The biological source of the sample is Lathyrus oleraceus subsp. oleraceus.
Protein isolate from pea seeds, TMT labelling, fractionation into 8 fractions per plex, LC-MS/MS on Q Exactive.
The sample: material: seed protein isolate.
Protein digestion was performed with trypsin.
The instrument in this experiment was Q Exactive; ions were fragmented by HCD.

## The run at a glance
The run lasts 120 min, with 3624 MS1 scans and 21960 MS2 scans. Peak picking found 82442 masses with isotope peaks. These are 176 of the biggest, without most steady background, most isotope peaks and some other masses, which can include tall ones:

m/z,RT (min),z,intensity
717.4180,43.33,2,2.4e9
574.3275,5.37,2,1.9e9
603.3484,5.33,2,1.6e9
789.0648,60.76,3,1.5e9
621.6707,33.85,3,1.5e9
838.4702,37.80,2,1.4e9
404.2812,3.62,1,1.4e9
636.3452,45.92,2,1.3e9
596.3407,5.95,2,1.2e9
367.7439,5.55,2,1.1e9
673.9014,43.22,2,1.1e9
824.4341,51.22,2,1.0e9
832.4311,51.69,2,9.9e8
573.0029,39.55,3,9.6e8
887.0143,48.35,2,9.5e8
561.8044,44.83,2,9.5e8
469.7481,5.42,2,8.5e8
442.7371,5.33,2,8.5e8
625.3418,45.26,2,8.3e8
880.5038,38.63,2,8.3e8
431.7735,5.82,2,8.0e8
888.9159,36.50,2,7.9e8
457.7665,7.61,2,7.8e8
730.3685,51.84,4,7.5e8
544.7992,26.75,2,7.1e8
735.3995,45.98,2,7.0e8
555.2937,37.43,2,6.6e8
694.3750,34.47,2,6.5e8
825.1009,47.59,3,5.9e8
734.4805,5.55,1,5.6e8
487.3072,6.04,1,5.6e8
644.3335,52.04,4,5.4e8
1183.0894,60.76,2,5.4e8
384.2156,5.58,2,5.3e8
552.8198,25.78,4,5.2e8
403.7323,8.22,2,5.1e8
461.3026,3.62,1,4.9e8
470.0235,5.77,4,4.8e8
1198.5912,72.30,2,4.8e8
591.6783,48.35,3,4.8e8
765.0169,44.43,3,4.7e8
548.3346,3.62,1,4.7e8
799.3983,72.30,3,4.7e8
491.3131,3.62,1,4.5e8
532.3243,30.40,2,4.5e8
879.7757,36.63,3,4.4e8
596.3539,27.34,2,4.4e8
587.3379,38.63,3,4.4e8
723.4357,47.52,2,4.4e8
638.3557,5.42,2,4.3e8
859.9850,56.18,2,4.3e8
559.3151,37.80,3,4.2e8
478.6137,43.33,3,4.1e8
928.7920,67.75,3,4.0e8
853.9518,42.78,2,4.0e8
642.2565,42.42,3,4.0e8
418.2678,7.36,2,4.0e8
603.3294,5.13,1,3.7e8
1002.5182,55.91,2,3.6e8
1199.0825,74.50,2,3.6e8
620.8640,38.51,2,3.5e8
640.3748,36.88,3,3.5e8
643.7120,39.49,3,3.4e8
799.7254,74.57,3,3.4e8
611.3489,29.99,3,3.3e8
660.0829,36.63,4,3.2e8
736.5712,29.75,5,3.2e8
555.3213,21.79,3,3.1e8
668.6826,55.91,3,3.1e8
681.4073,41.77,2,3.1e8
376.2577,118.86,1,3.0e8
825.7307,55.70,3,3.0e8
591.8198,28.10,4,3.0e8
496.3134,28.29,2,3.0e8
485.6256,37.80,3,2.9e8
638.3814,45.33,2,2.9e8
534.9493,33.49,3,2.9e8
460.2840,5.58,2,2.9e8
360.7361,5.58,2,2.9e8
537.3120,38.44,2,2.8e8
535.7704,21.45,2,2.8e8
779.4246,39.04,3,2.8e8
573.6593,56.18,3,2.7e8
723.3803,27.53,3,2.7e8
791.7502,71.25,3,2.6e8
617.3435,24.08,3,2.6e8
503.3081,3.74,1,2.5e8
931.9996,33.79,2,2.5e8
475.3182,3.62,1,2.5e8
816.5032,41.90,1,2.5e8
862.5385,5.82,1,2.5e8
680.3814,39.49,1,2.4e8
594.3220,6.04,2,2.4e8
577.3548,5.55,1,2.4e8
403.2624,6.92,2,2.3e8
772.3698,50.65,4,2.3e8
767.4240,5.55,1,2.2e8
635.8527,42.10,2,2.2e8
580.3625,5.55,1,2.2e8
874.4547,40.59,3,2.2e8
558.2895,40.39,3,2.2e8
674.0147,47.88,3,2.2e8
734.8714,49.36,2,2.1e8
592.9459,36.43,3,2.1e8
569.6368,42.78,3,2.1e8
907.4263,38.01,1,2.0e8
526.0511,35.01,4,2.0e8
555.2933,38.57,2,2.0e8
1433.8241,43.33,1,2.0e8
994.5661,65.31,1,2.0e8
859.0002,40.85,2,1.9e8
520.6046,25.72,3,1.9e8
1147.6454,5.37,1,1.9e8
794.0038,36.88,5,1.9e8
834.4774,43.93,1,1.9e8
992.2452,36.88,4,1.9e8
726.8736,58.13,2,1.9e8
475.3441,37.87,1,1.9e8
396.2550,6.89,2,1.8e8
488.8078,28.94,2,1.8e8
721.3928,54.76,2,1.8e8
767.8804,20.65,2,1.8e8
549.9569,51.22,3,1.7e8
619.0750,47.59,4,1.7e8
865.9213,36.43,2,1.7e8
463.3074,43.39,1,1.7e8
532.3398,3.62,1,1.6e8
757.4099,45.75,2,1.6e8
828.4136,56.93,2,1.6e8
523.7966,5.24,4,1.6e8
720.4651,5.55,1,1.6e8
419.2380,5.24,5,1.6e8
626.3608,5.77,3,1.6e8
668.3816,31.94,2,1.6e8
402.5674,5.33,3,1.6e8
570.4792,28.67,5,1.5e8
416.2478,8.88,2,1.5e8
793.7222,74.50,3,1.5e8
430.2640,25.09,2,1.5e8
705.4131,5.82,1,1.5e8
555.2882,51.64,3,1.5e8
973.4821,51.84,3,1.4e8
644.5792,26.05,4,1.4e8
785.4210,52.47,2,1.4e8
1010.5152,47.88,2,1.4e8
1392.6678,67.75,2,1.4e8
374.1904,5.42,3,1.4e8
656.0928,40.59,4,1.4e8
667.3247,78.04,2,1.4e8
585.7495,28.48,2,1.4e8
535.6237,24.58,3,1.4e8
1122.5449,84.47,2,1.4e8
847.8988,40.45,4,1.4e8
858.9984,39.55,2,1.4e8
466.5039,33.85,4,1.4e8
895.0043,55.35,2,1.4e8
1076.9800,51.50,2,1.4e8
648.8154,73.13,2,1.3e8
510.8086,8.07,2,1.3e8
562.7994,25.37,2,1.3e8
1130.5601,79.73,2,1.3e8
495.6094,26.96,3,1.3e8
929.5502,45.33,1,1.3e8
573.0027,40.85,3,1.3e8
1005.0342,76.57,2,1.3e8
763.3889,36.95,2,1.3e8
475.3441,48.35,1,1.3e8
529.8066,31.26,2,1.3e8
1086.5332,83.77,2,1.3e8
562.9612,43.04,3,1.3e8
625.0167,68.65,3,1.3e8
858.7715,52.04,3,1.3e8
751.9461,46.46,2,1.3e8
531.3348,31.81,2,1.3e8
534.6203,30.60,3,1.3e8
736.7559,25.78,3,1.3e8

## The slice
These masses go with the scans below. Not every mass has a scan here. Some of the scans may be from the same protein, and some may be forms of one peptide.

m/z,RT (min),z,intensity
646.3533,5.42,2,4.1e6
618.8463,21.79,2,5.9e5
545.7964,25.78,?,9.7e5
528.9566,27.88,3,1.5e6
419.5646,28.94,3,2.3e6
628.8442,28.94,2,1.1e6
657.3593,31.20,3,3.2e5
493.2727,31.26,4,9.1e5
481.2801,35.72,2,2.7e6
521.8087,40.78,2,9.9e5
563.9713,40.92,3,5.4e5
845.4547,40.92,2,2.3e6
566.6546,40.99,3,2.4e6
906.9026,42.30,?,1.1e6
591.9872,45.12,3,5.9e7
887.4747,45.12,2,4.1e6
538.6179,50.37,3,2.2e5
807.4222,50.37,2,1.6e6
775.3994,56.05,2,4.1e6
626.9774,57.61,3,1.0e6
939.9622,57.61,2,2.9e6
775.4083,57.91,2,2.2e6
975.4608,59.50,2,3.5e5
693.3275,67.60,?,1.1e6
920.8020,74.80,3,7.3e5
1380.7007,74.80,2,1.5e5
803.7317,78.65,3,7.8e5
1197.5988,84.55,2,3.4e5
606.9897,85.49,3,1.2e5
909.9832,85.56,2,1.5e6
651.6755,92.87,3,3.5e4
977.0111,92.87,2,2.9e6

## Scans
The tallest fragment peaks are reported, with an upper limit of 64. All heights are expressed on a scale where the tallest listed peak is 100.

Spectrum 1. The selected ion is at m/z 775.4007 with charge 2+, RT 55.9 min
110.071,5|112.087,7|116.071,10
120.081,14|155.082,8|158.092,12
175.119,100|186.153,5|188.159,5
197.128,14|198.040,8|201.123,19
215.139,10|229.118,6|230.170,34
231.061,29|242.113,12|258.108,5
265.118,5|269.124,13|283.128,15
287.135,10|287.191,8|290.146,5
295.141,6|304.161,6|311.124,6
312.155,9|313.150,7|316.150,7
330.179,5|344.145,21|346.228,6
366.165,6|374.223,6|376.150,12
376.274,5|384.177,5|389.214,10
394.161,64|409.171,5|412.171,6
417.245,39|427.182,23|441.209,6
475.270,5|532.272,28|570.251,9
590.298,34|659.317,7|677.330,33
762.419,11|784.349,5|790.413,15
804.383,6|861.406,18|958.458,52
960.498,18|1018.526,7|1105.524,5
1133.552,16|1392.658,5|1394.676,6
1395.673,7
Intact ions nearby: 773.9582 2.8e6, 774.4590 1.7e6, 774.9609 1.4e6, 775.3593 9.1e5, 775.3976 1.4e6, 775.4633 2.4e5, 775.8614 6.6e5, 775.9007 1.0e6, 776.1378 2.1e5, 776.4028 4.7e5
Interpreted peaks: {"y1+": 175.119, "y2+": 304.161, "y3+": 417.245, "y4+": 532.272, "y8+": 960.498, "b1+": 287.191, "b2+": 374.223, "b3+": 475.270, "b4+": 590.298, "b5+": 677.330, "b6+": 790.413, "b8+": 1018.526, "b9+": 1133.552, "y1-NH3+": 158.092, "y2-NH3+": 287.135, "b5-H2O+": 659.317, "a2+": 346.228, "a6+": 762.419, "int. DSI": 316.150, "int. LDD": 344.145, "R-NH3 immonium": 112.087, "intact tag": 230.170}
Possible identities:
#1 [TMT6plex]-GSTDSILDDIER (confidence 0.70)
#2 [TMT6plex]-GSTDSILDDLER (confidence 0.30)
These differ only by I and L, which have the same mass.
From: CCT-theta (KIW84_061193, A0A9D4W3Q5)

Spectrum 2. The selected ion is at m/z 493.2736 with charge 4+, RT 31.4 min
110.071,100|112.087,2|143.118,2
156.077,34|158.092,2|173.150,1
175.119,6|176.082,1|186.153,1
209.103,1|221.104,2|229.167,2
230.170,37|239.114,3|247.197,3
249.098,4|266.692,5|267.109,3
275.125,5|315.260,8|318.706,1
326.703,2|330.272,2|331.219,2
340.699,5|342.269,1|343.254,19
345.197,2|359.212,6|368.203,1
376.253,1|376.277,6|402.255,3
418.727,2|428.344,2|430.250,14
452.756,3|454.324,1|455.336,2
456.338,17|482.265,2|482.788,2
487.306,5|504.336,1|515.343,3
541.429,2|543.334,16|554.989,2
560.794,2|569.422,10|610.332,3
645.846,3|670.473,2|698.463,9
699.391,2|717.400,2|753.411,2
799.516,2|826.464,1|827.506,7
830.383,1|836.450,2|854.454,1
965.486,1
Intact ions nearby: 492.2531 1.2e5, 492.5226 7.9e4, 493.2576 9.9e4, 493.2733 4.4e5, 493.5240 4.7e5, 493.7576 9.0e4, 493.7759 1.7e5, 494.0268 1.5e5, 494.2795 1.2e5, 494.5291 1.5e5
Interpreted peaks: {"y1+": 175.119, "y2++": 266.692, "y5++": 452.756, "y7++": 560.794, "y8++": 610.332, "y9++": 645.846, "b1+": 359.212, "b2+": 430.250, "b3+": 543.334, "b4++": 340.699, "y1-NH3+": 158.092, "a1+": 331.219, "a2+": 402.255, "a3+": 515.343, "int. HA": 209.103, "H immonium": 110.071, "R-NH3 immonium": 112.087, "intact tag": 230.170}
Possible identities:
#1 [TMT6plex]-EALHAVTDEENK[TMT6plex]R (confidence 0.99)
From: Valine--tRNA ligase, mitochondrial (KIW84_065453, A0A9D4WEE0)

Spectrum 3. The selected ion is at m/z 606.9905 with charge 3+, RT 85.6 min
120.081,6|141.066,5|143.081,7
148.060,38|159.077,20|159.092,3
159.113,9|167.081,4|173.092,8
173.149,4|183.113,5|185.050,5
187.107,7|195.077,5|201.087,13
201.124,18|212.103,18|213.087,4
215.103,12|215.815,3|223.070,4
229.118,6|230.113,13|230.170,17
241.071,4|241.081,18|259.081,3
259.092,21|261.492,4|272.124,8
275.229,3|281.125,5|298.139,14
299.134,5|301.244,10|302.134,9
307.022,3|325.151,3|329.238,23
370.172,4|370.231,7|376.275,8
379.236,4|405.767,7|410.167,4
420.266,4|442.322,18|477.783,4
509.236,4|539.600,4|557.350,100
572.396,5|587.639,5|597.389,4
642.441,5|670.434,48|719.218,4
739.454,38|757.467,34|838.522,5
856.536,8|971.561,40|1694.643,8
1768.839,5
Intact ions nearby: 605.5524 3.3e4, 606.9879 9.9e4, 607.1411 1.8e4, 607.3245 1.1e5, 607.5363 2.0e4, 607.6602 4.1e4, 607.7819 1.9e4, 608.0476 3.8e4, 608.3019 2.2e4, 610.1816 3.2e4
Interpreted peaks: {"y1+": 148.060, "b1+": 329.238, "b2+": 442.322, "b3+": 557.350, "b4+": 670.434, "b5+": 757.467, "b6+": 856.536, "b7+": 971.561, "y2-H2O+": 259.092, "b5-H2O+": 739.454, "b6-H2O+": 838.522, "a1+": 301.244, "a4+": 642.441, "int. SA-H2O": 141.066, "int. AA": 143.081, "int. SA": 159.077, "int. SV-CO": 159.113, "int. AE-CO": 173.092, "int. LS-H2O": 183.113, "int. SV": 187.107, "int. AE": 201.087, "int. LS": 201.124, "int. SAA-H2O": 212.103, "int. VD": 215.103, "int. LD": 229.118, "int. SAA": 230.113, "int. AAE": 272.124, "int. SVD": 302.134, "intact tag": 230.170}
Possible identities:
#1 [TMT6plex]-VLDLSVDLSAASAAEE (confidence 0.99)
From: Guanosine nucleotide diphosphate dissociation inhibitor (KIW84_071644, A0A9D4VKR1)

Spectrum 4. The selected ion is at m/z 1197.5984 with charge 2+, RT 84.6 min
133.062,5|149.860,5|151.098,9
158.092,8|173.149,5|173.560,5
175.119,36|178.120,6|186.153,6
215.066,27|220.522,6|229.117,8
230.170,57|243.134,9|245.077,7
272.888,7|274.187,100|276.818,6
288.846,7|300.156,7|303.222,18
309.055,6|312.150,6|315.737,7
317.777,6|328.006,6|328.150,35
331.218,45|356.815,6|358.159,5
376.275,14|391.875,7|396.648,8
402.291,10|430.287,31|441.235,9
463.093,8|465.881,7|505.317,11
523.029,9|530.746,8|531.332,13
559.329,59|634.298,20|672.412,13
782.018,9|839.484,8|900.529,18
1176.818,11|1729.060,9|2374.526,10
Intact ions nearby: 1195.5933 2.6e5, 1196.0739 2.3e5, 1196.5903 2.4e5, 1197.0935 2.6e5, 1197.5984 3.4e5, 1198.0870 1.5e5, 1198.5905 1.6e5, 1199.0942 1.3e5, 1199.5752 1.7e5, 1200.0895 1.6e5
Interpreted peaks: {"y1+": 175.119, "y2+": 274.187, "y5+": 634.298, "b1+": 331.218, "b2+": 430.287, "b3+": 559.329, "b4+": 672.412, "b6+": 900.529, "y1-NH3+": 158.092, "a1+": 303.222, "a2+": 402.291, "a3+": 531.332, "int. VE": 229.117, "int. EI": 243.134, "int. DE": 245.077, "int. LDE": 358.159, "intact tag": 230.170}
Possible identities:
#1 [TMT6plex]-TVEILDELVEEGSDNMDVR isolated at M+2 (confidence 0.90)
From: CCT-theta (KIW84_061193, A0A9D4W3Q5)

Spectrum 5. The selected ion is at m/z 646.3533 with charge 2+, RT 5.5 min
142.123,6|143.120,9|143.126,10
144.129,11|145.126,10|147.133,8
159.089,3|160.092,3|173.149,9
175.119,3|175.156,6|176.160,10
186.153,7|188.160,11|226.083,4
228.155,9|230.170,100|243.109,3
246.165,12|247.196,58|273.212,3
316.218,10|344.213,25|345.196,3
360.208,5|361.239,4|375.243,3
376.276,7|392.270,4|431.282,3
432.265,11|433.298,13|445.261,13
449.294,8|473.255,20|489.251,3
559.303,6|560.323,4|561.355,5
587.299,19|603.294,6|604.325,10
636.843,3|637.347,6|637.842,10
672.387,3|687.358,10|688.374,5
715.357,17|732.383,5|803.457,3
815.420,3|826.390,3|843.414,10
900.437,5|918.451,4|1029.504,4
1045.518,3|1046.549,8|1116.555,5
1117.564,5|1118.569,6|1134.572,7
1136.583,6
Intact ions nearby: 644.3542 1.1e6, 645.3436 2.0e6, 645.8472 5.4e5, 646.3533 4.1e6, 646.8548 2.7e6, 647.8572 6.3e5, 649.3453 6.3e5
Interpreted peaks: {"y1+": 376.276, "y2+": 433.298, "b1+": 344.213, "b2+": 473.255, "b3+": 587.299, "b4+": 715.357, "y4-NH3+": 560.323, "a1+": 316.218, "a2+": 445.261, "a3+": 559.303, "a4+": 687.358, "precursor-H2O++": 637.347, "precursor-NH3++": 637.842, "intact tag": 230.170}
Possible identities:
#1 [TMT6plex]-NENQSGGK[TMT6plex] (confidence 0.99)
From: CCHC-type domain-containing protein (KIW84_033340, A0A9D4XWD3)

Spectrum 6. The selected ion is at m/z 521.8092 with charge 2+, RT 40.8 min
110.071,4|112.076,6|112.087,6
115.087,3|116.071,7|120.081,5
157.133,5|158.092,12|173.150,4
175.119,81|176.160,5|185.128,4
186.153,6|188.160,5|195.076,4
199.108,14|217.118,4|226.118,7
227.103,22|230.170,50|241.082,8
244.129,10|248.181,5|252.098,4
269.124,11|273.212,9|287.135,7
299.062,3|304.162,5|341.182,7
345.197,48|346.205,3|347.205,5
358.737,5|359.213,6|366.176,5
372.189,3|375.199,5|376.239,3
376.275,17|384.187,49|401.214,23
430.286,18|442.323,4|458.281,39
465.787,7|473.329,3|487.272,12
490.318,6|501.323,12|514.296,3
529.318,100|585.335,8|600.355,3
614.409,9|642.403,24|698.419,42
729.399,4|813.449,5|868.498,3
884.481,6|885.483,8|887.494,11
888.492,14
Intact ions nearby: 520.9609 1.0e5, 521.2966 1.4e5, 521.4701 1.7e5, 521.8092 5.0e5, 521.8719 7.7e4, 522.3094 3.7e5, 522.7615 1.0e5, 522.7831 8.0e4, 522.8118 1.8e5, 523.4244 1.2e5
Interpreted peaks: {"y1+": 175.119, "y2+": 304.162, "y3+": 401.214, "y4+": 514.296, "y5+": 585.335, "y6+": 698.419, "b1+": 345.197, "b2+": 458.281, "b3+": 529.318, "b4+": 642.403, "b6+": 868.498, "y1-NH3+": 158.092, "y2-NH3+": 287.135, "y3-NH3+": 384.187, "a2+": 430.286, "a3+": 501.323, "a4+": 614.409, "int. IA-CO": 157.133, "int. IA": 185.128, "int. PE-CO": 199.108, "int. PE": 227.103, "R-NH3 immonium": 112.087, "intact tag": 230.170}
Possible identities:
#1 [TMT6plex]-DIAIPER (confidence 0.99)
From: Alpha-galactosidase (KIW84_071543, A0A9D4ZT98)

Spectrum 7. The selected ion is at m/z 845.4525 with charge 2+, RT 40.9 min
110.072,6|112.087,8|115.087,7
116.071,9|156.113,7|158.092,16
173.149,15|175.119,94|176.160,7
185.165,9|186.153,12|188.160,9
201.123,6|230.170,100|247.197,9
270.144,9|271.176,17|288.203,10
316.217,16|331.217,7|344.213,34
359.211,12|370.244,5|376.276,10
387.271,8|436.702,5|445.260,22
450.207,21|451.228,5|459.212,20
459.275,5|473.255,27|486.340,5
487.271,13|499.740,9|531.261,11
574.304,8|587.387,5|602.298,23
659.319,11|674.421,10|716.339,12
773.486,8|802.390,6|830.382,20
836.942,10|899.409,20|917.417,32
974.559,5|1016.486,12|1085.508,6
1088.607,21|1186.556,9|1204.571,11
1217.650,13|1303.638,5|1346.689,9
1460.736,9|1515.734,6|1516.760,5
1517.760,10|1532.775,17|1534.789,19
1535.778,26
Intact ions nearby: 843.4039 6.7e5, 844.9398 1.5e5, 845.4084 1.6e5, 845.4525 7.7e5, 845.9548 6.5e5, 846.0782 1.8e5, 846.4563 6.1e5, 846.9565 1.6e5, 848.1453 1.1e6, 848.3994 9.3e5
Interpreted peaks: {"y1+": 175.119, "y2+": 288.203, "y3+": 387.271, "y4+": 486.340, "y5+": 587.387, "y6+": 674.421, "y7+": 773.486, "y9+": 974.559, "y11+": 1088.607, "y12+": 1217.650, "y13+": 1346.689, "b1+": 344.213, "b2+": 473.255, "b3+": 602.298, "b4+": 659.319, "b5+": 716.339, "b6+": 830.382, "b7+": 917.417, "b8+": 1016.486, "b10+": 1204.571, "b11+": 1303.638, "y1-NH3+": 158.092, "y2-NH3+": 271.176, "y3-NH3+": 370.244, "b7-H2O+": 899.409, "b9-H2O+": 1085.508, "b10-H2O+": 1186.556, "a1+": 316.217, "a2+": 445.260, "a3+": 574.304, "a6+": 802.390, "precursor-NH3++": 836.942, "int. TV": 201.123, "R-NH3 immonium": 112.087, "intact tag": 230.170}
Possible identities:
#1 [TMT6plex]-NEEGGNSVSTVVLR (confidence 0.99)
From: CCT-theta (KIW84_061193, A0A9D4W3Q5)

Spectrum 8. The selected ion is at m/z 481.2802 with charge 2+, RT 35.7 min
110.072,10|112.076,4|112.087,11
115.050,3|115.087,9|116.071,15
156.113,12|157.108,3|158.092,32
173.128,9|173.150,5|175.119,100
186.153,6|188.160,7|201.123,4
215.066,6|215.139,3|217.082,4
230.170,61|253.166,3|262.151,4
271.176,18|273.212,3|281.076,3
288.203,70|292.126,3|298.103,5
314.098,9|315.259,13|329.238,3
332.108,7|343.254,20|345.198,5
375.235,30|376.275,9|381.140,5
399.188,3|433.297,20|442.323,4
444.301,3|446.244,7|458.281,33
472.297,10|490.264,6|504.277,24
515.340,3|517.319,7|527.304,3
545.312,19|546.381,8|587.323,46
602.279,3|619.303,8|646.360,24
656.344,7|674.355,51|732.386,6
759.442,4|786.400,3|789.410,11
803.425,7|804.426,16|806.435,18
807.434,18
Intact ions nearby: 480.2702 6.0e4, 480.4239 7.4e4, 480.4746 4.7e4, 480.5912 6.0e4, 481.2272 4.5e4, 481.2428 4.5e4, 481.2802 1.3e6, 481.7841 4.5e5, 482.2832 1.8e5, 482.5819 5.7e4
Interpreted peaks: no assignments
Possible identities: no peptide assigned

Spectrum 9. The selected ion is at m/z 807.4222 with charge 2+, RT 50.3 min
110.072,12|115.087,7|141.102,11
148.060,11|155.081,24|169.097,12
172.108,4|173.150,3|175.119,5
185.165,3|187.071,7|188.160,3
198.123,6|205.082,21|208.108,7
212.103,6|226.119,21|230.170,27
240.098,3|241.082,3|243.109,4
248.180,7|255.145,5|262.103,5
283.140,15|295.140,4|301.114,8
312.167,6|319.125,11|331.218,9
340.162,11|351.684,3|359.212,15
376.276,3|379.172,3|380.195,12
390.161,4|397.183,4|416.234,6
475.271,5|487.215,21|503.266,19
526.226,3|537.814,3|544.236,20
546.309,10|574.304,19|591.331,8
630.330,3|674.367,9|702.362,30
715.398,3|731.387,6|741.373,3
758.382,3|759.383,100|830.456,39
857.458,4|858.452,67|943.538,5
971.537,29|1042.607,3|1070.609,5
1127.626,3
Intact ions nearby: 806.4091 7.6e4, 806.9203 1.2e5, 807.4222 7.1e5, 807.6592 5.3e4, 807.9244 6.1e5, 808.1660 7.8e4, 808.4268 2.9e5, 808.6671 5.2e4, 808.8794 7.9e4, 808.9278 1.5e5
Interpreted peaks: {"y1+": 148.060, "y2+": 205.082, "y3+": 262.103, "y4+": 319.125, "y5+": 390.161, "y6+": 487.215, "y7+": 544.236, "b1+": 359.212, "b2+": 416.234, "b3+": 503.266, "b4+": 574.304, "b5+": 702.362, "b6+": 759.383, "b7+": 858.452, "b8+": 971.537, "b9+": 1070.609, "b10+": 1127.626, "y2-H2O+": 187.071, "y4-H2O+": 301.114, "y7-H2O+": 526.226, "b6-H2O+": 741.373, "a1+": 331.218, "a3+": 475.271, "a4+": 546.309, "a5+": 674.367, "a6+": 731.387, "a7+": 830.456, "a8+": 943.538, "a9+": 1042.607, "int. PA-CO": 141.102, "int. GP": 155.081, "int. PA": 169.097, "int. GPA": 226.119, "int. AGGG": 243.109, "int. GPAG": 283.140, "int. PAGGG": 340.162, "intact tag": 230.170}
Possible identities:
#1 [TMT6plex]-EGSAQGVLVGPAGGGE (confidence 0.99)
From: Prefoldin subunit 2 (KIW84_056311, A0A9D4WZ13)

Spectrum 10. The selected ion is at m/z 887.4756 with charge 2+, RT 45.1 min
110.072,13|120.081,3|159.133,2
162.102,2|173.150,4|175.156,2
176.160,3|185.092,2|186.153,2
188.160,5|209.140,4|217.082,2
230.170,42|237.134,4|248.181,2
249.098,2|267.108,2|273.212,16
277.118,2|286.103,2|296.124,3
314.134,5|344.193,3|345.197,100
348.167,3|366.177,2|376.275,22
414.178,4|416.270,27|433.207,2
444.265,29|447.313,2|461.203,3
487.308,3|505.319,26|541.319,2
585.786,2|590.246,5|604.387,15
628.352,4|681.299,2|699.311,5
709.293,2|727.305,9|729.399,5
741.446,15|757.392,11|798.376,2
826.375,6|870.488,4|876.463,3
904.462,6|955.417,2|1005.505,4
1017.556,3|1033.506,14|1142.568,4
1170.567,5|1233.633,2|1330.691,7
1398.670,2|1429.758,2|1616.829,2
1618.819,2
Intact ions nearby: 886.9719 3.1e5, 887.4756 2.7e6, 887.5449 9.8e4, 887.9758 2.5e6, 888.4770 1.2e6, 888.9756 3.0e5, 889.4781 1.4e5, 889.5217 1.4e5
Interpreted peaks: {"y1+": 376.275, "y2+": 505.319, "y3+": 604.387, "y4+": 741.446, "y5+": 870.488, "y6+": 1017.556, "y8+": 1233.633, "y9+": 1330.691, "y10+": 1429.758, "b1+": 345.197, "b2+": 444.265, "b3+": 541.319, "b4+": 628.352, "b5+": 757.392, "b6+": 904.462, "b7+": 1033.506, "b8+": 1170.567, "b8++": 585.786, "b10+": 1398.670, "y2-H2O+": 487.308, "a2+": 416.270, "a5+": 729.399, "a6+": 876.463, "a7+": 1005.505, "a8+": 1142.568, "int. PS": 185.092, "int. HV-CO": 209.140, "int. SE": 217.082, "int. HV": 237.134, "int. EH-H2O": 249.098, "int. EH": 267.108, "int. EF": 277.118, "int. PSE-H2O": 296.124, "int. PSE": 314.134, "int. EHV-H2O": 348.167, "int. EHV": 366.177, "int. FEH": 414.178, "int. PSEF": 461.203, "int. PSEFE": 590.246, "int. PSEFEH": 727.305, "H immonium": 110.072, "F immonium": 120.081, "intact tag": 230.170}
Possible identities:
#1 [TMT6plex]-DVPSEFEHVEK[TMT6plex] (confidence 0.99)
From: Ferritin-1, chloroplastic (P19975)

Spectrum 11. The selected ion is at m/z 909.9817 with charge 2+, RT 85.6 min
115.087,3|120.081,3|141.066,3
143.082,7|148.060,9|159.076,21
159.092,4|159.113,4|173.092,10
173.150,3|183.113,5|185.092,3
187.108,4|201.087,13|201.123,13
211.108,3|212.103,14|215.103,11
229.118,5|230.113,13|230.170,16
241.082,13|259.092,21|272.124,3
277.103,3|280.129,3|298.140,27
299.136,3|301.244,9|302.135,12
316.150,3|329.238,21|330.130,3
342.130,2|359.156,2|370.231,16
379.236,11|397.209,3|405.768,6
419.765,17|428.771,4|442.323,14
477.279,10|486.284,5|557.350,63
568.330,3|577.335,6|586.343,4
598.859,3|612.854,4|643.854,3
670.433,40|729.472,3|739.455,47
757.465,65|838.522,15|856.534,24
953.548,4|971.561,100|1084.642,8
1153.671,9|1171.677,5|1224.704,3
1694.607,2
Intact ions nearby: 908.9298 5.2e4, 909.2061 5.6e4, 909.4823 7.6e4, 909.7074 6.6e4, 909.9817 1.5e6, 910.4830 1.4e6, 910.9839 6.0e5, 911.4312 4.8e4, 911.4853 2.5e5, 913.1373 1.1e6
The same neutral mass as scan 3, at another charge and at about the same time. Recurring here: that scan's b1+, b2+, b3+, b4+, b5+, b6+, b7+ and y1+.
Interpreted peaks: {"y1+": 148.060, "y2+": 277.103, "b1+": 329.238, "b2+": 442.323, "b3+": 557.350, "b4+": 670.433, "b5+": 757.465, "b6+": 856.534, "b7+": 971.561, "b8+": 1084.642, "b9+": 1171.677, "y2-H2O+": 259.092, "y3-H2O+": 330.130, "b5-H2O+": 739.455, "b6-H2O+": 838.522, "b7-H2O+": 953.548, "b9-H2O+": 1153.671, "b10-H2O+": 1224.704, "a1+": 301.244, "a5+": 729.472, "int. AA-CO": 115.087, "int. SA-H2O": 141.066, "int. AA": 143.082, "int. SA": 159.076, "int. SV-CO": 159.113, "int. AE-CO": 173.092, "int. LS-H2O": 183.113, "int. SV": 187.108, "int. AE": 201.087, "int. LS": 201.123, "int. SAA-H2O": 212.103, "int. VD": 215.103, "int. LD": 229.118, "int. SAA": 230.113, "int. AAE": 272.124, "int. DLS-H2O": 298.140, "int. SVD": 302.135, "int. DLS": 316.150, "int. SAAE": 359.156, "intact tag": 230.170}
Possible identities:
#1 [TMT6plex]-VLDLSVDLSAASAAEE (confidence 0.99)
From: Guanosine nucleotide diphosphate dissociation inhibitor (KIW84_071644, A0A9D4VKR1)

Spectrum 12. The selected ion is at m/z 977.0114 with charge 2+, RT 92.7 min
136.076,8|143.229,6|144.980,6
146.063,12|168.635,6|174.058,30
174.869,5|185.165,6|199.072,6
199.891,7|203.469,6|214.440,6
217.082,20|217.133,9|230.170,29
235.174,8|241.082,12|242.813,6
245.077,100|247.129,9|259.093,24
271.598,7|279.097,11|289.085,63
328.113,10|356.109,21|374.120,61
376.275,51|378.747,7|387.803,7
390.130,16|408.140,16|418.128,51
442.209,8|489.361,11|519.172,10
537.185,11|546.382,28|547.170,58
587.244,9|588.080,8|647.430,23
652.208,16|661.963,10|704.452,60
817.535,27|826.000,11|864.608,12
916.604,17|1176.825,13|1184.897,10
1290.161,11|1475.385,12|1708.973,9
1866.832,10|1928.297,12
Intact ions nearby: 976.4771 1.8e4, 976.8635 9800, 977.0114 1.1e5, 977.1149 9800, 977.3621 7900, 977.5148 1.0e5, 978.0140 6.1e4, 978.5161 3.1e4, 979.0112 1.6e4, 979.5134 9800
Interpreted peaks: {"y1+": 376.275, "y2+": 489.361, "y3+": 546.382, "y4+": 647.430, "y5+": 704.452, "y6+": 817.535, "y7+": 916.604, "b1+": 174.058, "b2+": 289.085, "b3+": 418.128, "b4+": 547.170, "a1+": 146.063, "a3+": 390.130, "int. DE-CO": 217.082, "int. EE-H2O": 241.082, "int. DE": 245.077, "int. EE": 259.093, "int. YD": 279.097, "int. DEE-H2O": 356.109, "int. DEE": 374.120, "int. EYD": 408.140, "int. DEEY": 537.185, "Y immonium": 136.076, "intact tag": 230.170}
Possible identities:
#1 [Acetyl]-MDEEYDVIVLGTGLK[TMT6plex] (confidence 0.99)
From: Guanosine nucleotide diphosphate dissociation inhibitor (KIW84_071644, A0A9D4VKR1)

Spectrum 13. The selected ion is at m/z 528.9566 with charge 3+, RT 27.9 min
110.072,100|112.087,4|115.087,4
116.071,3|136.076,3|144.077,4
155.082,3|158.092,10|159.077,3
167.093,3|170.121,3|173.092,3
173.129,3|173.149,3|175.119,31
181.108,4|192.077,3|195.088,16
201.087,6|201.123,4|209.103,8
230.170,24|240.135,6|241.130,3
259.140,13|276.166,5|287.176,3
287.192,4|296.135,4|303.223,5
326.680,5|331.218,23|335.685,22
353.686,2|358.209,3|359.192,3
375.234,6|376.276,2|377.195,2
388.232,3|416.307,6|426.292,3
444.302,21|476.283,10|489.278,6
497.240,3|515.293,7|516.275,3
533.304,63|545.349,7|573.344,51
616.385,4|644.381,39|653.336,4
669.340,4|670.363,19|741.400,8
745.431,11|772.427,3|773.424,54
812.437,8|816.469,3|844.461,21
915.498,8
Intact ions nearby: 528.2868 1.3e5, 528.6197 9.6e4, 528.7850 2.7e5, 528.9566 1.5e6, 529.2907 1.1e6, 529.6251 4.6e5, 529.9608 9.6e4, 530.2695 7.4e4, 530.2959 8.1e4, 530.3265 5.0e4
Interpreted peaks: {"y1+": 175.119, "y2+": 276.166, "y3+": 375.234, "y4+": 476.283, "y5+": 533.304, "y6+": 670.363, "y6++": 335.685, "y7+": 741.400, "y8+": 812.437, "b1+": 331.218, "b2+": 444.302, "b3+": 573.344, "b4+": 644.381, "b5+": 773.424, "b6+": 844.461, "b7+": 915.498, "y1-NH3+": 158.092, "y2-NH3+": 259.140, "y3-NH3+": 358.209, "y5-H2O+": 515.293, "y5-NH3+": 516.275, "y6-NH3+": 653.336, "y6-H2O++": 326.680, "b2-H2O+": 426.292, "a1+": 303.223, "a2+": 416.307, "a3+": 545.349, "a4+": 616.385, "a5+": 745.431, "a6+": 816.469, "int. GT": 159.077, "int. HG-CO": 167.093, "int. EA-CO": 173.092, "int. TV-CO": 173.129, "int. AH-CO": 181.108, "int. HG": 195.088, "int. EA": 201.087, "int. TV": 201.123, "int. AH": 209.103, "int. HGT": 296.135, "int. GTVT": 359.192, "H immonium": 110.072, "R-NH3 immonium": 112.087, "intact tag": 230.170}
Possible identities:
#1 [TMT6plex]-TIEAEAAHGTVTR (confidence 0.80)
#2 [TMT6plex]-TLEAEAAHGTVTR (confidence 0.20)
These differ only by I and L, which have the same mass.
From: Isocitrate dehydrogenase [NADP] (KIW84_021451, A0A9D4YBP9)

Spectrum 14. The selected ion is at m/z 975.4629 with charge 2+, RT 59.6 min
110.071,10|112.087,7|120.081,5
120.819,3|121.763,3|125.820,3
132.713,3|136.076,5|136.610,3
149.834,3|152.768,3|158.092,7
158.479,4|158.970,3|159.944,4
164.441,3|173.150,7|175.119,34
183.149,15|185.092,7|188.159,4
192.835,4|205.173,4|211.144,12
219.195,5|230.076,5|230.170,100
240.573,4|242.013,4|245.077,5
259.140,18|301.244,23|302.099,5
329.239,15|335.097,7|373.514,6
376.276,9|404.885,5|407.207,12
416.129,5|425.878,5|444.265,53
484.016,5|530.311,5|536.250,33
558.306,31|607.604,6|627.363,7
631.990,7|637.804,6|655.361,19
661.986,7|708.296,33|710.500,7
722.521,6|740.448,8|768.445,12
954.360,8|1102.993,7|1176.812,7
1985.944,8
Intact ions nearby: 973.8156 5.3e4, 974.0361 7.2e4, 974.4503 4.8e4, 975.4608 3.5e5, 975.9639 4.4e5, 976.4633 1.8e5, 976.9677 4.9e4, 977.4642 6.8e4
Interpreted peaks: {"y1+": 175.119, "y3+": 407.207, "y4+": 536.250, "y6+": 708.296, "y8+": 954.360, "b1+": 329.239, "b2+": 444.265, "b3+": 558.306, "b4+": 655.361, "b5+": 768.445, "y1-NH3+": 158.092, "y2-NH3+": 259.140, "a1+": 301.244, "a3+": 530.311, "a4+": 627.363, "a5+": 740.448, "int. PI-CO": 183.149, "int. PI": 211.144, "int. DN": 230.076, "int. DE": 245.077, "int. GDE": 302.099, "R-NH3 immonium": 112.087, "intact tag": 230.170}
Possible identities:
#1 [TMT6plex]-VDNPIVEMDGDEMTR (confidence 0.99)
From: a variant or close relative of Isocitrate dehydrogenase [NADP] (KIW84_021451, A0A9D4YBP9)

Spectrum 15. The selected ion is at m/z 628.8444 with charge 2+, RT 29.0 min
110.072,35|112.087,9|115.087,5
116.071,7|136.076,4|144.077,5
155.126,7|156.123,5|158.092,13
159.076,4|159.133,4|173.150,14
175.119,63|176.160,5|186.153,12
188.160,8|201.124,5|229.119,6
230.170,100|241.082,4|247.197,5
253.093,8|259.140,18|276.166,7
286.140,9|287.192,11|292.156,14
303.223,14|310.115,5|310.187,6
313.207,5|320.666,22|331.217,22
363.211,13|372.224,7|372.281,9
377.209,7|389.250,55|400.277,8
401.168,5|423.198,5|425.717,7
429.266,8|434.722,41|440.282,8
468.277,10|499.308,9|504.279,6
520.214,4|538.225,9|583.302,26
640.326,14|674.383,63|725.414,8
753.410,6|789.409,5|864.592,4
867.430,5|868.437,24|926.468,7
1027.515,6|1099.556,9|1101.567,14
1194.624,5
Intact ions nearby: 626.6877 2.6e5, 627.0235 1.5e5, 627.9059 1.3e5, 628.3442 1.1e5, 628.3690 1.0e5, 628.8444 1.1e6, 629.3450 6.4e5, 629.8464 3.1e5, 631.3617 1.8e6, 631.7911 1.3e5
Interpreted peaks: {"y1+": 175.119, "y2+": 276.166, "y3+": 389.250, "y4+": 504.279, "y6+": 674.383, "y7+": 789.409, "y8+": 926.468, "b1+": 331.217, "b2+": 468.277, "b3+": 583.302, "b4+": 640.326, "b4++": 320.666, "b5+": 753.410, "b5++": 377.209, "b6+": 868.437, "b6++": 434.722, "y1-NH3+": 158.092, "y2-NH3+": 259.140, "y3-NH3+": 372.224, "b6-H2O++": 425.717, "a1+": 303.223, "a2+": 440.282, "a5+": 725.414, "int. LD-CO": 201.124, "int. LD": 229.119, "int. HD": 253.093, "int. DGL": 286.140, "int. HDG": 310.115, "int. DGLD": 401.168, "int. HDGL": 423.198, "H immonium": 110.072, "R-NH3 immonium": 112.087, "intact tag": 230.170}
Possible identities:
#1 [TMT6plex]-THDGLDLTR (confidence 0.99)
From: Guanosine nucleotide diphosphate dissociation inhibitor (KIW84_071644, A0A9D4VKR1)

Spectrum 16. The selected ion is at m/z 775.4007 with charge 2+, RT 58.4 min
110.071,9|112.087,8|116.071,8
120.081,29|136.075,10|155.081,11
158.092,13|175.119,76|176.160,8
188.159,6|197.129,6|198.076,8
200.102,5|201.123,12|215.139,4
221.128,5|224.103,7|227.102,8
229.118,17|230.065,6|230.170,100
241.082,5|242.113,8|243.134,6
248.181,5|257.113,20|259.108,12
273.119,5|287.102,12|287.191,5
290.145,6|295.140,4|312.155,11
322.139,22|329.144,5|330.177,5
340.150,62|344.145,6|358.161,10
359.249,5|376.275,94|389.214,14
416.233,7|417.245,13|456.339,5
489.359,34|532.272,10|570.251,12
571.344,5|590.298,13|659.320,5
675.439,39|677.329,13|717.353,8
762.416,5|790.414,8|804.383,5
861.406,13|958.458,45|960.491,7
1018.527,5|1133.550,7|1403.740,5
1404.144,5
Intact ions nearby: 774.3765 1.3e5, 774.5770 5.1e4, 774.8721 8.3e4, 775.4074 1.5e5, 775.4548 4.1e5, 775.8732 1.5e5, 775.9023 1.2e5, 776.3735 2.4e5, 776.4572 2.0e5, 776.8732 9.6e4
Interpreted peaks: {"y1+": 175.119, "y3+": 417.245, "y4+": 532.272, "y8+": 960.491, "b1+": 287.191, "b4+": 590.298, "b5+": 677.329, "b6+": 790.414, "b8+": 1018.527, "b9+": 1133.550, "y1-NH3+": 158.092, "b5-H2O+": 659.320, "a6+": 762.416, "R-NH3 immonium": 112.087, "intact tag": 230.170}
Possible identities:
#1 [TMT6plex]-GSTDSILDDIER (confidence 0.70)
#2 [TMT6plex]-GSTDSILDDLER (confidence 0.30)
These differ only by I and L, which have the same mass.
From: CCT-theta (KIW84_061193, A0A9D4W3Q5)

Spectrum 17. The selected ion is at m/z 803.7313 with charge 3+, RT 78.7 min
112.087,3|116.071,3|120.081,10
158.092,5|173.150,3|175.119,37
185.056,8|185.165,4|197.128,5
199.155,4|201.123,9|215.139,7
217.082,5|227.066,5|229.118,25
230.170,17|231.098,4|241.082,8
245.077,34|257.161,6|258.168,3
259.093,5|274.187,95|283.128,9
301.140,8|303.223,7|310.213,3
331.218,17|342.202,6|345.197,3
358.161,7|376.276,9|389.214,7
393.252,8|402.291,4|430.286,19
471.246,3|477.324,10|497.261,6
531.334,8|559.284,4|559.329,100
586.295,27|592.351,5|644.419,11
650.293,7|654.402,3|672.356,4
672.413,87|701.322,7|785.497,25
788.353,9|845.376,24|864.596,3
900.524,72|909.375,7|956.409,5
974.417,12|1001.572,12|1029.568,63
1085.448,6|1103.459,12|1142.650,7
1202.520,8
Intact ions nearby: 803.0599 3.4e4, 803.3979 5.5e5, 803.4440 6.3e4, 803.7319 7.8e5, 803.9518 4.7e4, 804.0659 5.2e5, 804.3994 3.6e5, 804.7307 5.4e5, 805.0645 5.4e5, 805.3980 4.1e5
Interpreted peaks: {"y1+": 175.119, "y2+": 274.187, "y3+": 389.214, "y5+": 650.293, "y8+": 909.375, "b1+": 331.218, "b2+": 430.286, "b3+": 559.329, "b4+": 672.413, "b5+": 785.497, "b6+": 900.524, "b7+": 1029.568, "b8+": 1142.650, "y1-NH3+": 158.092, "y2-NH3+": 257.161, "y5-CH4SO+": 586.295, "y6-CH4SO+": 701.322, "y7-CH4SO+": 788.353, "y8-CH4SO+": 845.376, "y9-CH4SO+": 974.417, "y10-CH4SO+": 1103.459, "y11-CH4SO+": 1202.520, "b4-H2O+": 654.402, "a1+": 303.223, "a2+": 402.291, "a3+": 531.334, "a4+": 644.419, "a7+": 1001.572, "int. VE-CO": 201.123, "int. DE-CO": 217.082, "int. DE-H2O": 227.066, "int. VE": 229.118, "int. EE-CO": 231.098, "int. EE-H2O": 241.082, "int. DE": 245.077, "int. EE": 259.093, "int. VEI": 342.202, "int. LDE": 358.161, "int. EILD": 471.246, "R-NH3 immonium": 112.087, "intact tag": 230.170}
Possible identities:
#1 [TMT6plex]-TVEILDELVEEGSDNM[Oxidation]DVR isolated at M+1 (confidence 0.99)
From: CCT-theta (KIW84_061193, A0A9D4W3Q5)

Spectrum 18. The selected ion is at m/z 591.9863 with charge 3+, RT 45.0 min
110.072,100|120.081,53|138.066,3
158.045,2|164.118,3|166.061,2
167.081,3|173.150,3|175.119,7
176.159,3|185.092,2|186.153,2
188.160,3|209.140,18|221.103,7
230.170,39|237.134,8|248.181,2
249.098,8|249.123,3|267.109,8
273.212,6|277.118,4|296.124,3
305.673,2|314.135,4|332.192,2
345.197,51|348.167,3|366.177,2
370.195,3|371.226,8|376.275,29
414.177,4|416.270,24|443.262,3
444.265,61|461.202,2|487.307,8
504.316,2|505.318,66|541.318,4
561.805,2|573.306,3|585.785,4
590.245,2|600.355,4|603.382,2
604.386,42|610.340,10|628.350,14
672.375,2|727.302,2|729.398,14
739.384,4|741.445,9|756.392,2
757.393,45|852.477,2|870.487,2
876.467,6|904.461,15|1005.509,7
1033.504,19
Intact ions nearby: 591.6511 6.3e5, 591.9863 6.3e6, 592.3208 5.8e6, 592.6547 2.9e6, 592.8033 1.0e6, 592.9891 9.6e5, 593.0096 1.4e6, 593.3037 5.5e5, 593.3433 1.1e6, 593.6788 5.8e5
The same neutral mass as scan 10, in a different charge state and at about the same time. Shared peaks include that scan's b6+, b7+, b8++, y1+, y2+, y3+, y4+ and y5+.
Interpreted peaks: {"y1+": 376.275, "y2+": 505.318, "y3+": 604.386, "y4+": 741.445, "y4++": 371.226, "y5+": 870.487, "b1+": 345.197, "b2+": 444.265, "b3+": 541.318, "b4+": 628.350, "b5+": 757.393, "b6+": 904.461, "b7+": 1033.504, "b8++": 585.785, "y2-H2O+": 487.307, "y5-H2O+": 852.477, "b4-H2O+": 610.340, "b5-H2O+": 739.384, "a2+": 416.270, "a4+": 600.355, "a5+": 729.398, "a6+": 876.467, "a7+": 1005.509, "int. PS-H2O": 167.081, "int. PS": 185.092, "int. HV-CO": 209.140, "int. HV": 237.134, "int. EH-H2O": 249.098, "int. EF-CO": 249.123, "int. EH": 267.109, "int. EF": 277.118, "int. PSE-H2O": 296.124, "int. PSE": 314.135, "int. EHV-H2O": 348.167, "int. EHV": 366.177, "int. FEH": 414.177, "int. PSEF": 461.202, "int. PSEFE": 590.245, "int. PSEFEH": 727.302, "H immonium": 110.072, "F immonium": 120.081, "intact tag": 230.170}
Possible identities:
#1 [TMT6plex]-DVPSEFEHVEK[TMT6plex] (confidence 0.99)
From: Ferritin-1, chloroplastic (P19975)

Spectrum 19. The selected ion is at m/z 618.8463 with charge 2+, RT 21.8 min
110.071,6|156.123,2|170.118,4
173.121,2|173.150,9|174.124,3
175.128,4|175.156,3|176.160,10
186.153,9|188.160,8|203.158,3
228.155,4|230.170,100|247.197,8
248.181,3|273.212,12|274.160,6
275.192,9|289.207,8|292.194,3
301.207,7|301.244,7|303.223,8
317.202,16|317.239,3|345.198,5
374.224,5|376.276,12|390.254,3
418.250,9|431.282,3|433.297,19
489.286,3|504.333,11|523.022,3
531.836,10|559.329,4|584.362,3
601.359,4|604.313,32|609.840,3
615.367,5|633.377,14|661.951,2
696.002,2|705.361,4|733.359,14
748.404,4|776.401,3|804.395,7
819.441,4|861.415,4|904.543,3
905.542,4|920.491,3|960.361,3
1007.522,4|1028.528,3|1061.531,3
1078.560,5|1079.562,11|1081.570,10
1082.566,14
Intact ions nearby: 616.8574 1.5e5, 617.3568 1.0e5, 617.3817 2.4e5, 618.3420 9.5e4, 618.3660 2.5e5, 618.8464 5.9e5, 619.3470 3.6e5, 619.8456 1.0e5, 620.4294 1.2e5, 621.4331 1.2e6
Interpreted peaks: {"y1+": 376.276, "y2+": 433.297, "y3+": 504.333, "y4+": 633.377, "y5+": 748.404, "y6+": 819.441, "y7+": 920.491, "b1+": 317.202, "b2+": 418.250, "b3+": 489.286, "b4+": 604.313, "b5+": 733.359, "b6+": 804.395, "b7+": 861.415, "y4-H2O+": 615.367, "a1+": 289.207, "a2+": 390.254, "a5+": 705.361, "a6+": 776.401, "precursor-H2O++": 609.840, "intact tag": 230.170}
Possible identities:
#1 [TMT6plex]-STADEAGK[TMT6plex] (confidence 0.99)
From: Succinate dehydrogenase subunit 5, mitochondrial (KIW84_060315, A0A9D5A0T2)

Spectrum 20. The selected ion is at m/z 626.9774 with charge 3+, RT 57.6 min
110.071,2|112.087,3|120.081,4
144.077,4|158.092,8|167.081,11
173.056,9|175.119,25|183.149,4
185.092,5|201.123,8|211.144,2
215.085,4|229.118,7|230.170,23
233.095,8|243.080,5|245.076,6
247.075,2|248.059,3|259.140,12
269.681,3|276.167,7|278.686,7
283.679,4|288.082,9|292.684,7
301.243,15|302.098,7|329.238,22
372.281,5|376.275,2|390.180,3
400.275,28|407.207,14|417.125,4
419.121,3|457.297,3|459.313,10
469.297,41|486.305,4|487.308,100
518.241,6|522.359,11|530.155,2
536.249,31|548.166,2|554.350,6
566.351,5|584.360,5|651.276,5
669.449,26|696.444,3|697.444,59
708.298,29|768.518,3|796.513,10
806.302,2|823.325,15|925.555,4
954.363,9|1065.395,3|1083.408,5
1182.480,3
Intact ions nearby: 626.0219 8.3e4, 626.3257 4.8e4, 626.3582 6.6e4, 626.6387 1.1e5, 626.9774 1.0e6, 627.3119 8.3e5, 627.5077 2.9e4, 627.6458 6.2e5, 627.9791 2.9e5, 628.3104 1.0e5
Interpreted peaks: {"y1+": 175.119, "y2+": 276.167, "y3+": 407.207, "y4+": 536.249, "y5+": 651.276, "y6+": 708.298, "y7+": 823.325, "y8+": 954.363, "y9+": 1083.408, "y10+": 1182.480, "b1+": 329.238, "b2+": 400.275, "b3+": 487.308, "b4+": 584.360, "b5+": 697.444, "b6+": 796.513, "b7+": 925.555, "y1-NH3+": 158.092, "y2-NH3+": 259.140, "y3-NH3+": 390.180, "y4-H2O+": 518.241, "y7-NH3+": 806.302, "y9-H2O+": 1065.395, "b3-H2O+": 469.297, "b4-H2O+": 566.351, "a1+": 301.243, "a2+": 372.281, "a3+": 459.313, "a5+": 669.449, "a6+": 768.518, "int. SP-H2O": 167.081, "int. DG": 173.056, "int. PI-CO": 183.149, "int. SP": 185.092, "int. VE-CO": 201.123, "int. PI": 211.144, "int. MT-H2O": 215.085, "int. VE": 229.118, "int. MT": 233.095, "int. DE": 245.076, "int. MD": 247.075, "int. DGD": 288.082, "int. GDE": 302.098, "int. DGDE": 417.125, "int. MDGD": 419.121, "R-NH3 immonium": 112.087, "intact tag": 230.170}
Possible identities:
#1 [TMT6plex]-VASPIVEMDGDEMTR (confidence 0.99)
From: Isocitrate dehydrogenase [NADP] (KIW84_021451, A0A9D4YBP9)

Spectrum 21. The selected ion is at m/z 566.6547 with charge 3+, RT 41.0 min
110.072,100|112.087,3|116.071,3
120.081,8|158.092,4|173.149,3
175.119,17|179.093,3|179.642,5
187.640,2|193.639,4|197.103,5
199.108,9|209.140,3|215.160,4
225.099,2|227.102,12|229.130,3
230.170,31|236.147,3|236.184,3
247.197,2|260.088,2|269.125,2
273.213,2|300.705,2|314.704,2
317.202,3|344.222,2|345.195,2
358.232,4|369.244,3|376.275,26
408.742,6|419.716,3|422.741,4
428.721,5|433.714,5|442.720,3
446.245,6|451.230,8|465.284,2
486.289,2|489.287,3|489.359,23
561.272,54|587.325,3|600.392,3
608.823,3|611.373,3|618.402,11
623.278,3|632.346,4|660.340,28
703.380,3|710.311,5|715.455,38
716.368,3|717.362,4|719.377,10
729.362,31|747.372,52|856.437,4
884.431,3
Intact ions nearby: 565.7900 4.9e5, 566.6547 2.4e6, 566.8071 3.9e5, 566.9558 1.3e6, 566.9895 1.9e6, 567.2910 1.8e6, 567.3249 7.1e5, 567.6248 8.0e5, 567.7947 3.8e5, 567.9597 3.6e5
Interpreted peaks: {"y1+": 376.275, "y2+": 489.359, "y3+": 618.402, "y4+": 715.455, "y4++": 358.232, "b1+": 317.202, "b2+": 446.245, "b3+": 561.272, "b4+": 660.340, "b5+": 747.372, "b6+": 884.431, "b6++": 442.720, "y3-H2O+": 600.392, "b5-H2O+": 729.362, "b6-H2O++": 433.714, "a4+": 632.346, "a5+": 719.377, "a6+": 856.437, "int. SH-CO": 197.103, "int. PE-CO": 199.108, "int. SH": 225.099, "int. PE": 227.102, "H immonium": 110.072, "intact tag": 230.170}
Possible identities:
#1 [TMT6plex]-SEDVSHVPEIK[TMT6plex] (confidence 0.99)
From: Succinate dehydrogenase subunit 5, mitochondrial (KIW84_060315, A0A9D5A0T2)

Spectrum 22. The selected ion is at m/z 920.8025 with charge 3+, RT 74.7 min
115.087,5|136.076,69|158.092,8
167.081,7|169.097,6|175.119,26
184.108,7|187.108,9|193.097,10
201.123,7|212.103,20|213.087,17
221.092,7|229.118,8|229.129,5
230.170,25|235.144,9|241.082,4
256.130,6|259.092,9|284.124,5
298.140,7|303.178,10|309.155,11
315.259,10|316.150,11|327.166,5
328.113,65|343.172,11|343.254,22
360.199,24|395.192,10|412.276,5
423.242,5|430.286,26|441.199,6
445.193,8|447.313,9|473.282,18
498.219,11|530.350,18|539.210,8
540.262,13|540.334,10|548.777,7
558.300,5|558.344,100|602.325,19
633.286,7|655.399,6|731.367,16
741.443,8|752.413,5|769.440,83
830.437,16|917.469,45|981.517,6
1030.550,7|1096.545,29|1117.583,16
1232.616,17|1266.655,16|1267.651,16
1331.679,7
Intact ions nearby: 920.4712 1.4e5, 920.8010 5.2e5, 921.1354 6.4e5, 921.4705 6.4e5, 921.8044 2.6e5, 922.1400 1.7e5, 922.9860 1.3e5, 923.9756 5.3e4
Interpreted peaks: {"y1+": 175.119, "y3+": 303.178, "y4+": 360.199, "y5+": 473.282, "y6+": 602.325, "y7+": 731.367, "y8+": 830.437, "y9+": 917.469, "y10+": 1030.550, "y11+": 1117.583, "y12+": 1232.616, "y13+": 1331.679, "b1+": 343.254, "b2+": 430.286, "b3+": 558.344, "b4+": 655.399, "b5+": 769.440, "b7+": 981.517, "b8+": 1096.545, "b10+": 1266.655, "y1-NH3+": 158.092, "y2-NH3+": 229.129, "y4-NH3+": 343.172, "b2-H2O+": 412.276, "b3-H2O+": 540.334, "b5-NH3+": 752.413, "a1+": 315.259, "a3+": 530.350, "a5+": 741.443, "int. SV-H2O": 169.097, "int. PN-CO": 184.108, "int. SV": 187.108, "int. GY-CO": 193.097, "int. SI": 201.123, "int. PN": 212.103, "int. PD": 213.087, "int. GY": 221.092, "int. DL": 229.118, "int. EE-H2O": 241.082, "int. EE": 259.092, "int. DSI-H2O": 298.140, "int. PNP": 309.155, "int. DSI": 316.150, "int. PDD": 328.113, "int. PDDL": 441.199, "int. SVEE": 445.193, "int. PDDLG": 498.219, "int. PNPDD": 539.210, "Y immonium": 136.076, "intact tag": 230.170, "b10+ iso1": 1267.651}
Possible identities:
#1 [TMT6plex]-LSQPNPDDLGYVDSISVEEIGGAR (confidence 0.99)
From: CCT-theta (KIW84_061193, A0A9D4W3Q5)

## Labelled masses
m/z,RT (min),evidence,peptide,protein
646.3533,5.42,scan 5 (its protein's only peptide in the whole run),[TMT6plex]-NENQSGGK[TMT6plex],CCHC-type domain-containing protein (A0A9D4XWD3) (rests on one peptide)
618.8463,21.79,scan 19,[TMT6plex]-STADEAGK[TMT6plex],"Succinate dehydrogenase subunit 5, mitochondrial (A0A9D5A0T2)"
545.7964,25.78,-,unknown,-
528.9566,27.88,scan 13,[TMT6plex]-TIEAEAAHGTVTR (I or L uncertain),Isocitrate dehydrogenase [NADP] (A0A9D4YBP9)
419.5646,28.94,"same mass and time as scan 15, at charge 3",[TMT6plex]-THDGLDLTR,Guanosine nucleotide diphosphate dissociation inhibitor (A0A9D4VKR1)
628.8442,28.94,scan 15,[TMT6plex]-THDGLDLTR,Guanosine nucleotide diphosphate dissociation inhibitor (A0A9D4VKR1)
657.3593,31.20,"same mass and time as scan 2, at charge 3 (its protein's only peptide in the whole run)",[TMT6plex]-EALHAVTDEENK[TMT6plex]R,"Valine--tRNA ligase, mitochondrial (A0A9D4WEE0) (rests on one peptide)"
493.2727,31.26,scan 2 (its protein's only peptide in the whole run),[TMT6plex]-EALHAVTDEENK[TMT6plex]R,"Valine--tRNA ligase, mitochondrial (A0A9D4WEE0) (rests on one peptide)"
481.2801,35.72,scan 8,unknown,-
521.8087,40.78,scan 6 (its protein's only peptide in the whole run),[TMT6plex]-DIAIPER,Alpha-galactosidase (A0A9D4ZT98) (rests on one peptide)
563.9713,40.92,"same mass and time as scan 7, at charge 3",[TMT6plex]-NEEGGNSVSTVVLR,CCT-theta (A0A9D4W3Q5)
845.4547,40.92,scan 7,[TMT6plex]-NEEGGNSVSTVVLR,CCT-theta (A0A9D4W3Q5)
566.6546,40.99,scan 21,[TMT6plex]-SEDVSHVPEIK[TMT6plex],"Succinate dehydrogenase subunit 5, mitochondrial (A0A9D5A0T2)"
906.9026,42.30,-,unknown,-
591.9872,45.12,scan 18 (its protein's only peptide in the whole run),[TMT6plex]-DVPSEFEHVEK[TMT6plex],"Ferritin-1, chloroplastic (P19975) (rests on one peptide)"
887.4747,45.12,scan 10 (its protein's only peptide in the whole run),[TMT6plex]-DVPSEFEHVEK[TMT6plex],"Ferritin-1, chloroplastic (P19975) (rests on one peptide)"
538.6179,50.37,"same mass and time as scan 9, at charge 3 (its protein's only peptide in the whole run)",[TMT6plex]-EGSAQGVLVGPAGGGE,Prefoldin subunit 2 (A0A9D4WZ13) (rests on one peptide)
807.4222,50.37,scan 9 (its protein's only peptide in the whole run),[TMT6plex]-EGSAQGVLVGPAGGGE,Prefoldin subunit 2 (A0A9D4WZ13) (rests on one peptide)
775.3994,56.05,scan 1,[TMT6plex]-GSTDSILDDIER (I or L uncertain),CCT-theta (A0A9D4W3Q5)
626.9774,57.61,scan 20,[TMT6plex]-VASPIVEMDGDEMTR,Isocitrate dehydrogenase [NADP] (A0A9D4YBP9)
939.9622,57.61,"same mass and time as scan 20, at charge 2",[TMT6plex]-VASPIVEMDGDEMTR,Isocitrate dehydrogenase [NADP] (A0A9D4YBP9)
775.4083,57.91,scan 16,[TMT6plex]-GSTDSILDDIER (I or L uncertain),CCT-theta (A0A9D4W3Q5)
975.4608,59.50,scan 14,[TMT6plex]-VDNPIVEMDGDEMTR,a variant or close relative of Isocitrate dehydrogenase [NADP] (A0A9D4YBP9)
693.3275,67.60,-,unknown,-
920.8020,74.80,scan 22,[TMT6plex]-LSQPNPDDLGYVDSISVEEIGGAR,CCT-theta (A0A9D4W3Q5)
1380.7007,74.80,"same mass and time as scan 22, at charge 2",[TMT6plex]-LSQPNPDDLGYVDSISVEEIGGAR,CCT-theta (A0A9D4W3Q5)
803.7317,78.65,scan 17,[TMT6plex]-TVEILDELVEEGSDNM[Oxidation]DVR isolated at M+1,CCT-theta (A0A9D4W3Q5)
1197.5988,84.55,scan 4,[TMT6plex]-TVEILDELVEEGSDNMDVR isolated at M+2,CCT-theta (A0A9D4W3Q5)
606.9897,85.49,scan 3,[TMT6plex]-VLDLSVDLSAASAAEE,Guanosine nucleotide diphosphate dissociation inhibitor (A0A9D4VKR1)
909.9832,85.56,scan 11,[TMT6plex]-VLDLSVDLSAASAAEE,Guanosine nucleotide diphosphate dissociation inhibitor (A0A9D4VKR1)
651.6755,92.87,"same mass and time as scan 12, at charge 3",[Acetyl]-MDEEYDVIVLGTGLK[TMT6plex],Guanosine nucleotide diphosphate dissociation inhibitor (A0A9D4VKR1)
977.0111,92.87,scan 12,[Acetyl]-MDEEYDVIVLGTGLK[TMT6plex],Guanosine nucleotide diphosphate dissociation inhibitor (A0A9D4VKR1)

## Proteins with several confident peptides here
- Scans 1, 4, 7, 16, 17 and 22: 4 peptides of CCT-theta (KIW84_061193, A0A9D4W3Q5). These scans cover residues 140-158, 340-363 and 369-394 of its 547 residues.
- Scans 3, 11, 12 and 15: 3 peptides of Guanosine nucleotide diphosphate dissociation inhibitor (KIW84_071644, A0A9D4VKR1). These scans cover residues 1-15, 156-164 and 429-444 of its 444 residues.
- Scans 13, 14 and 20: 3 peptides of Isocitrate dehydrogenase [NADP] (KIW84_021451, A0A9D4YBP9) or of its close relatives.
- Scans 19 and 21: 2 peptides of Succinate dehydrogenase subunit 5, mitochondrial (KIW84_060315, A0A9D5A0T2). These scans cover residues 71-81 and 115-122 of its 285 residues.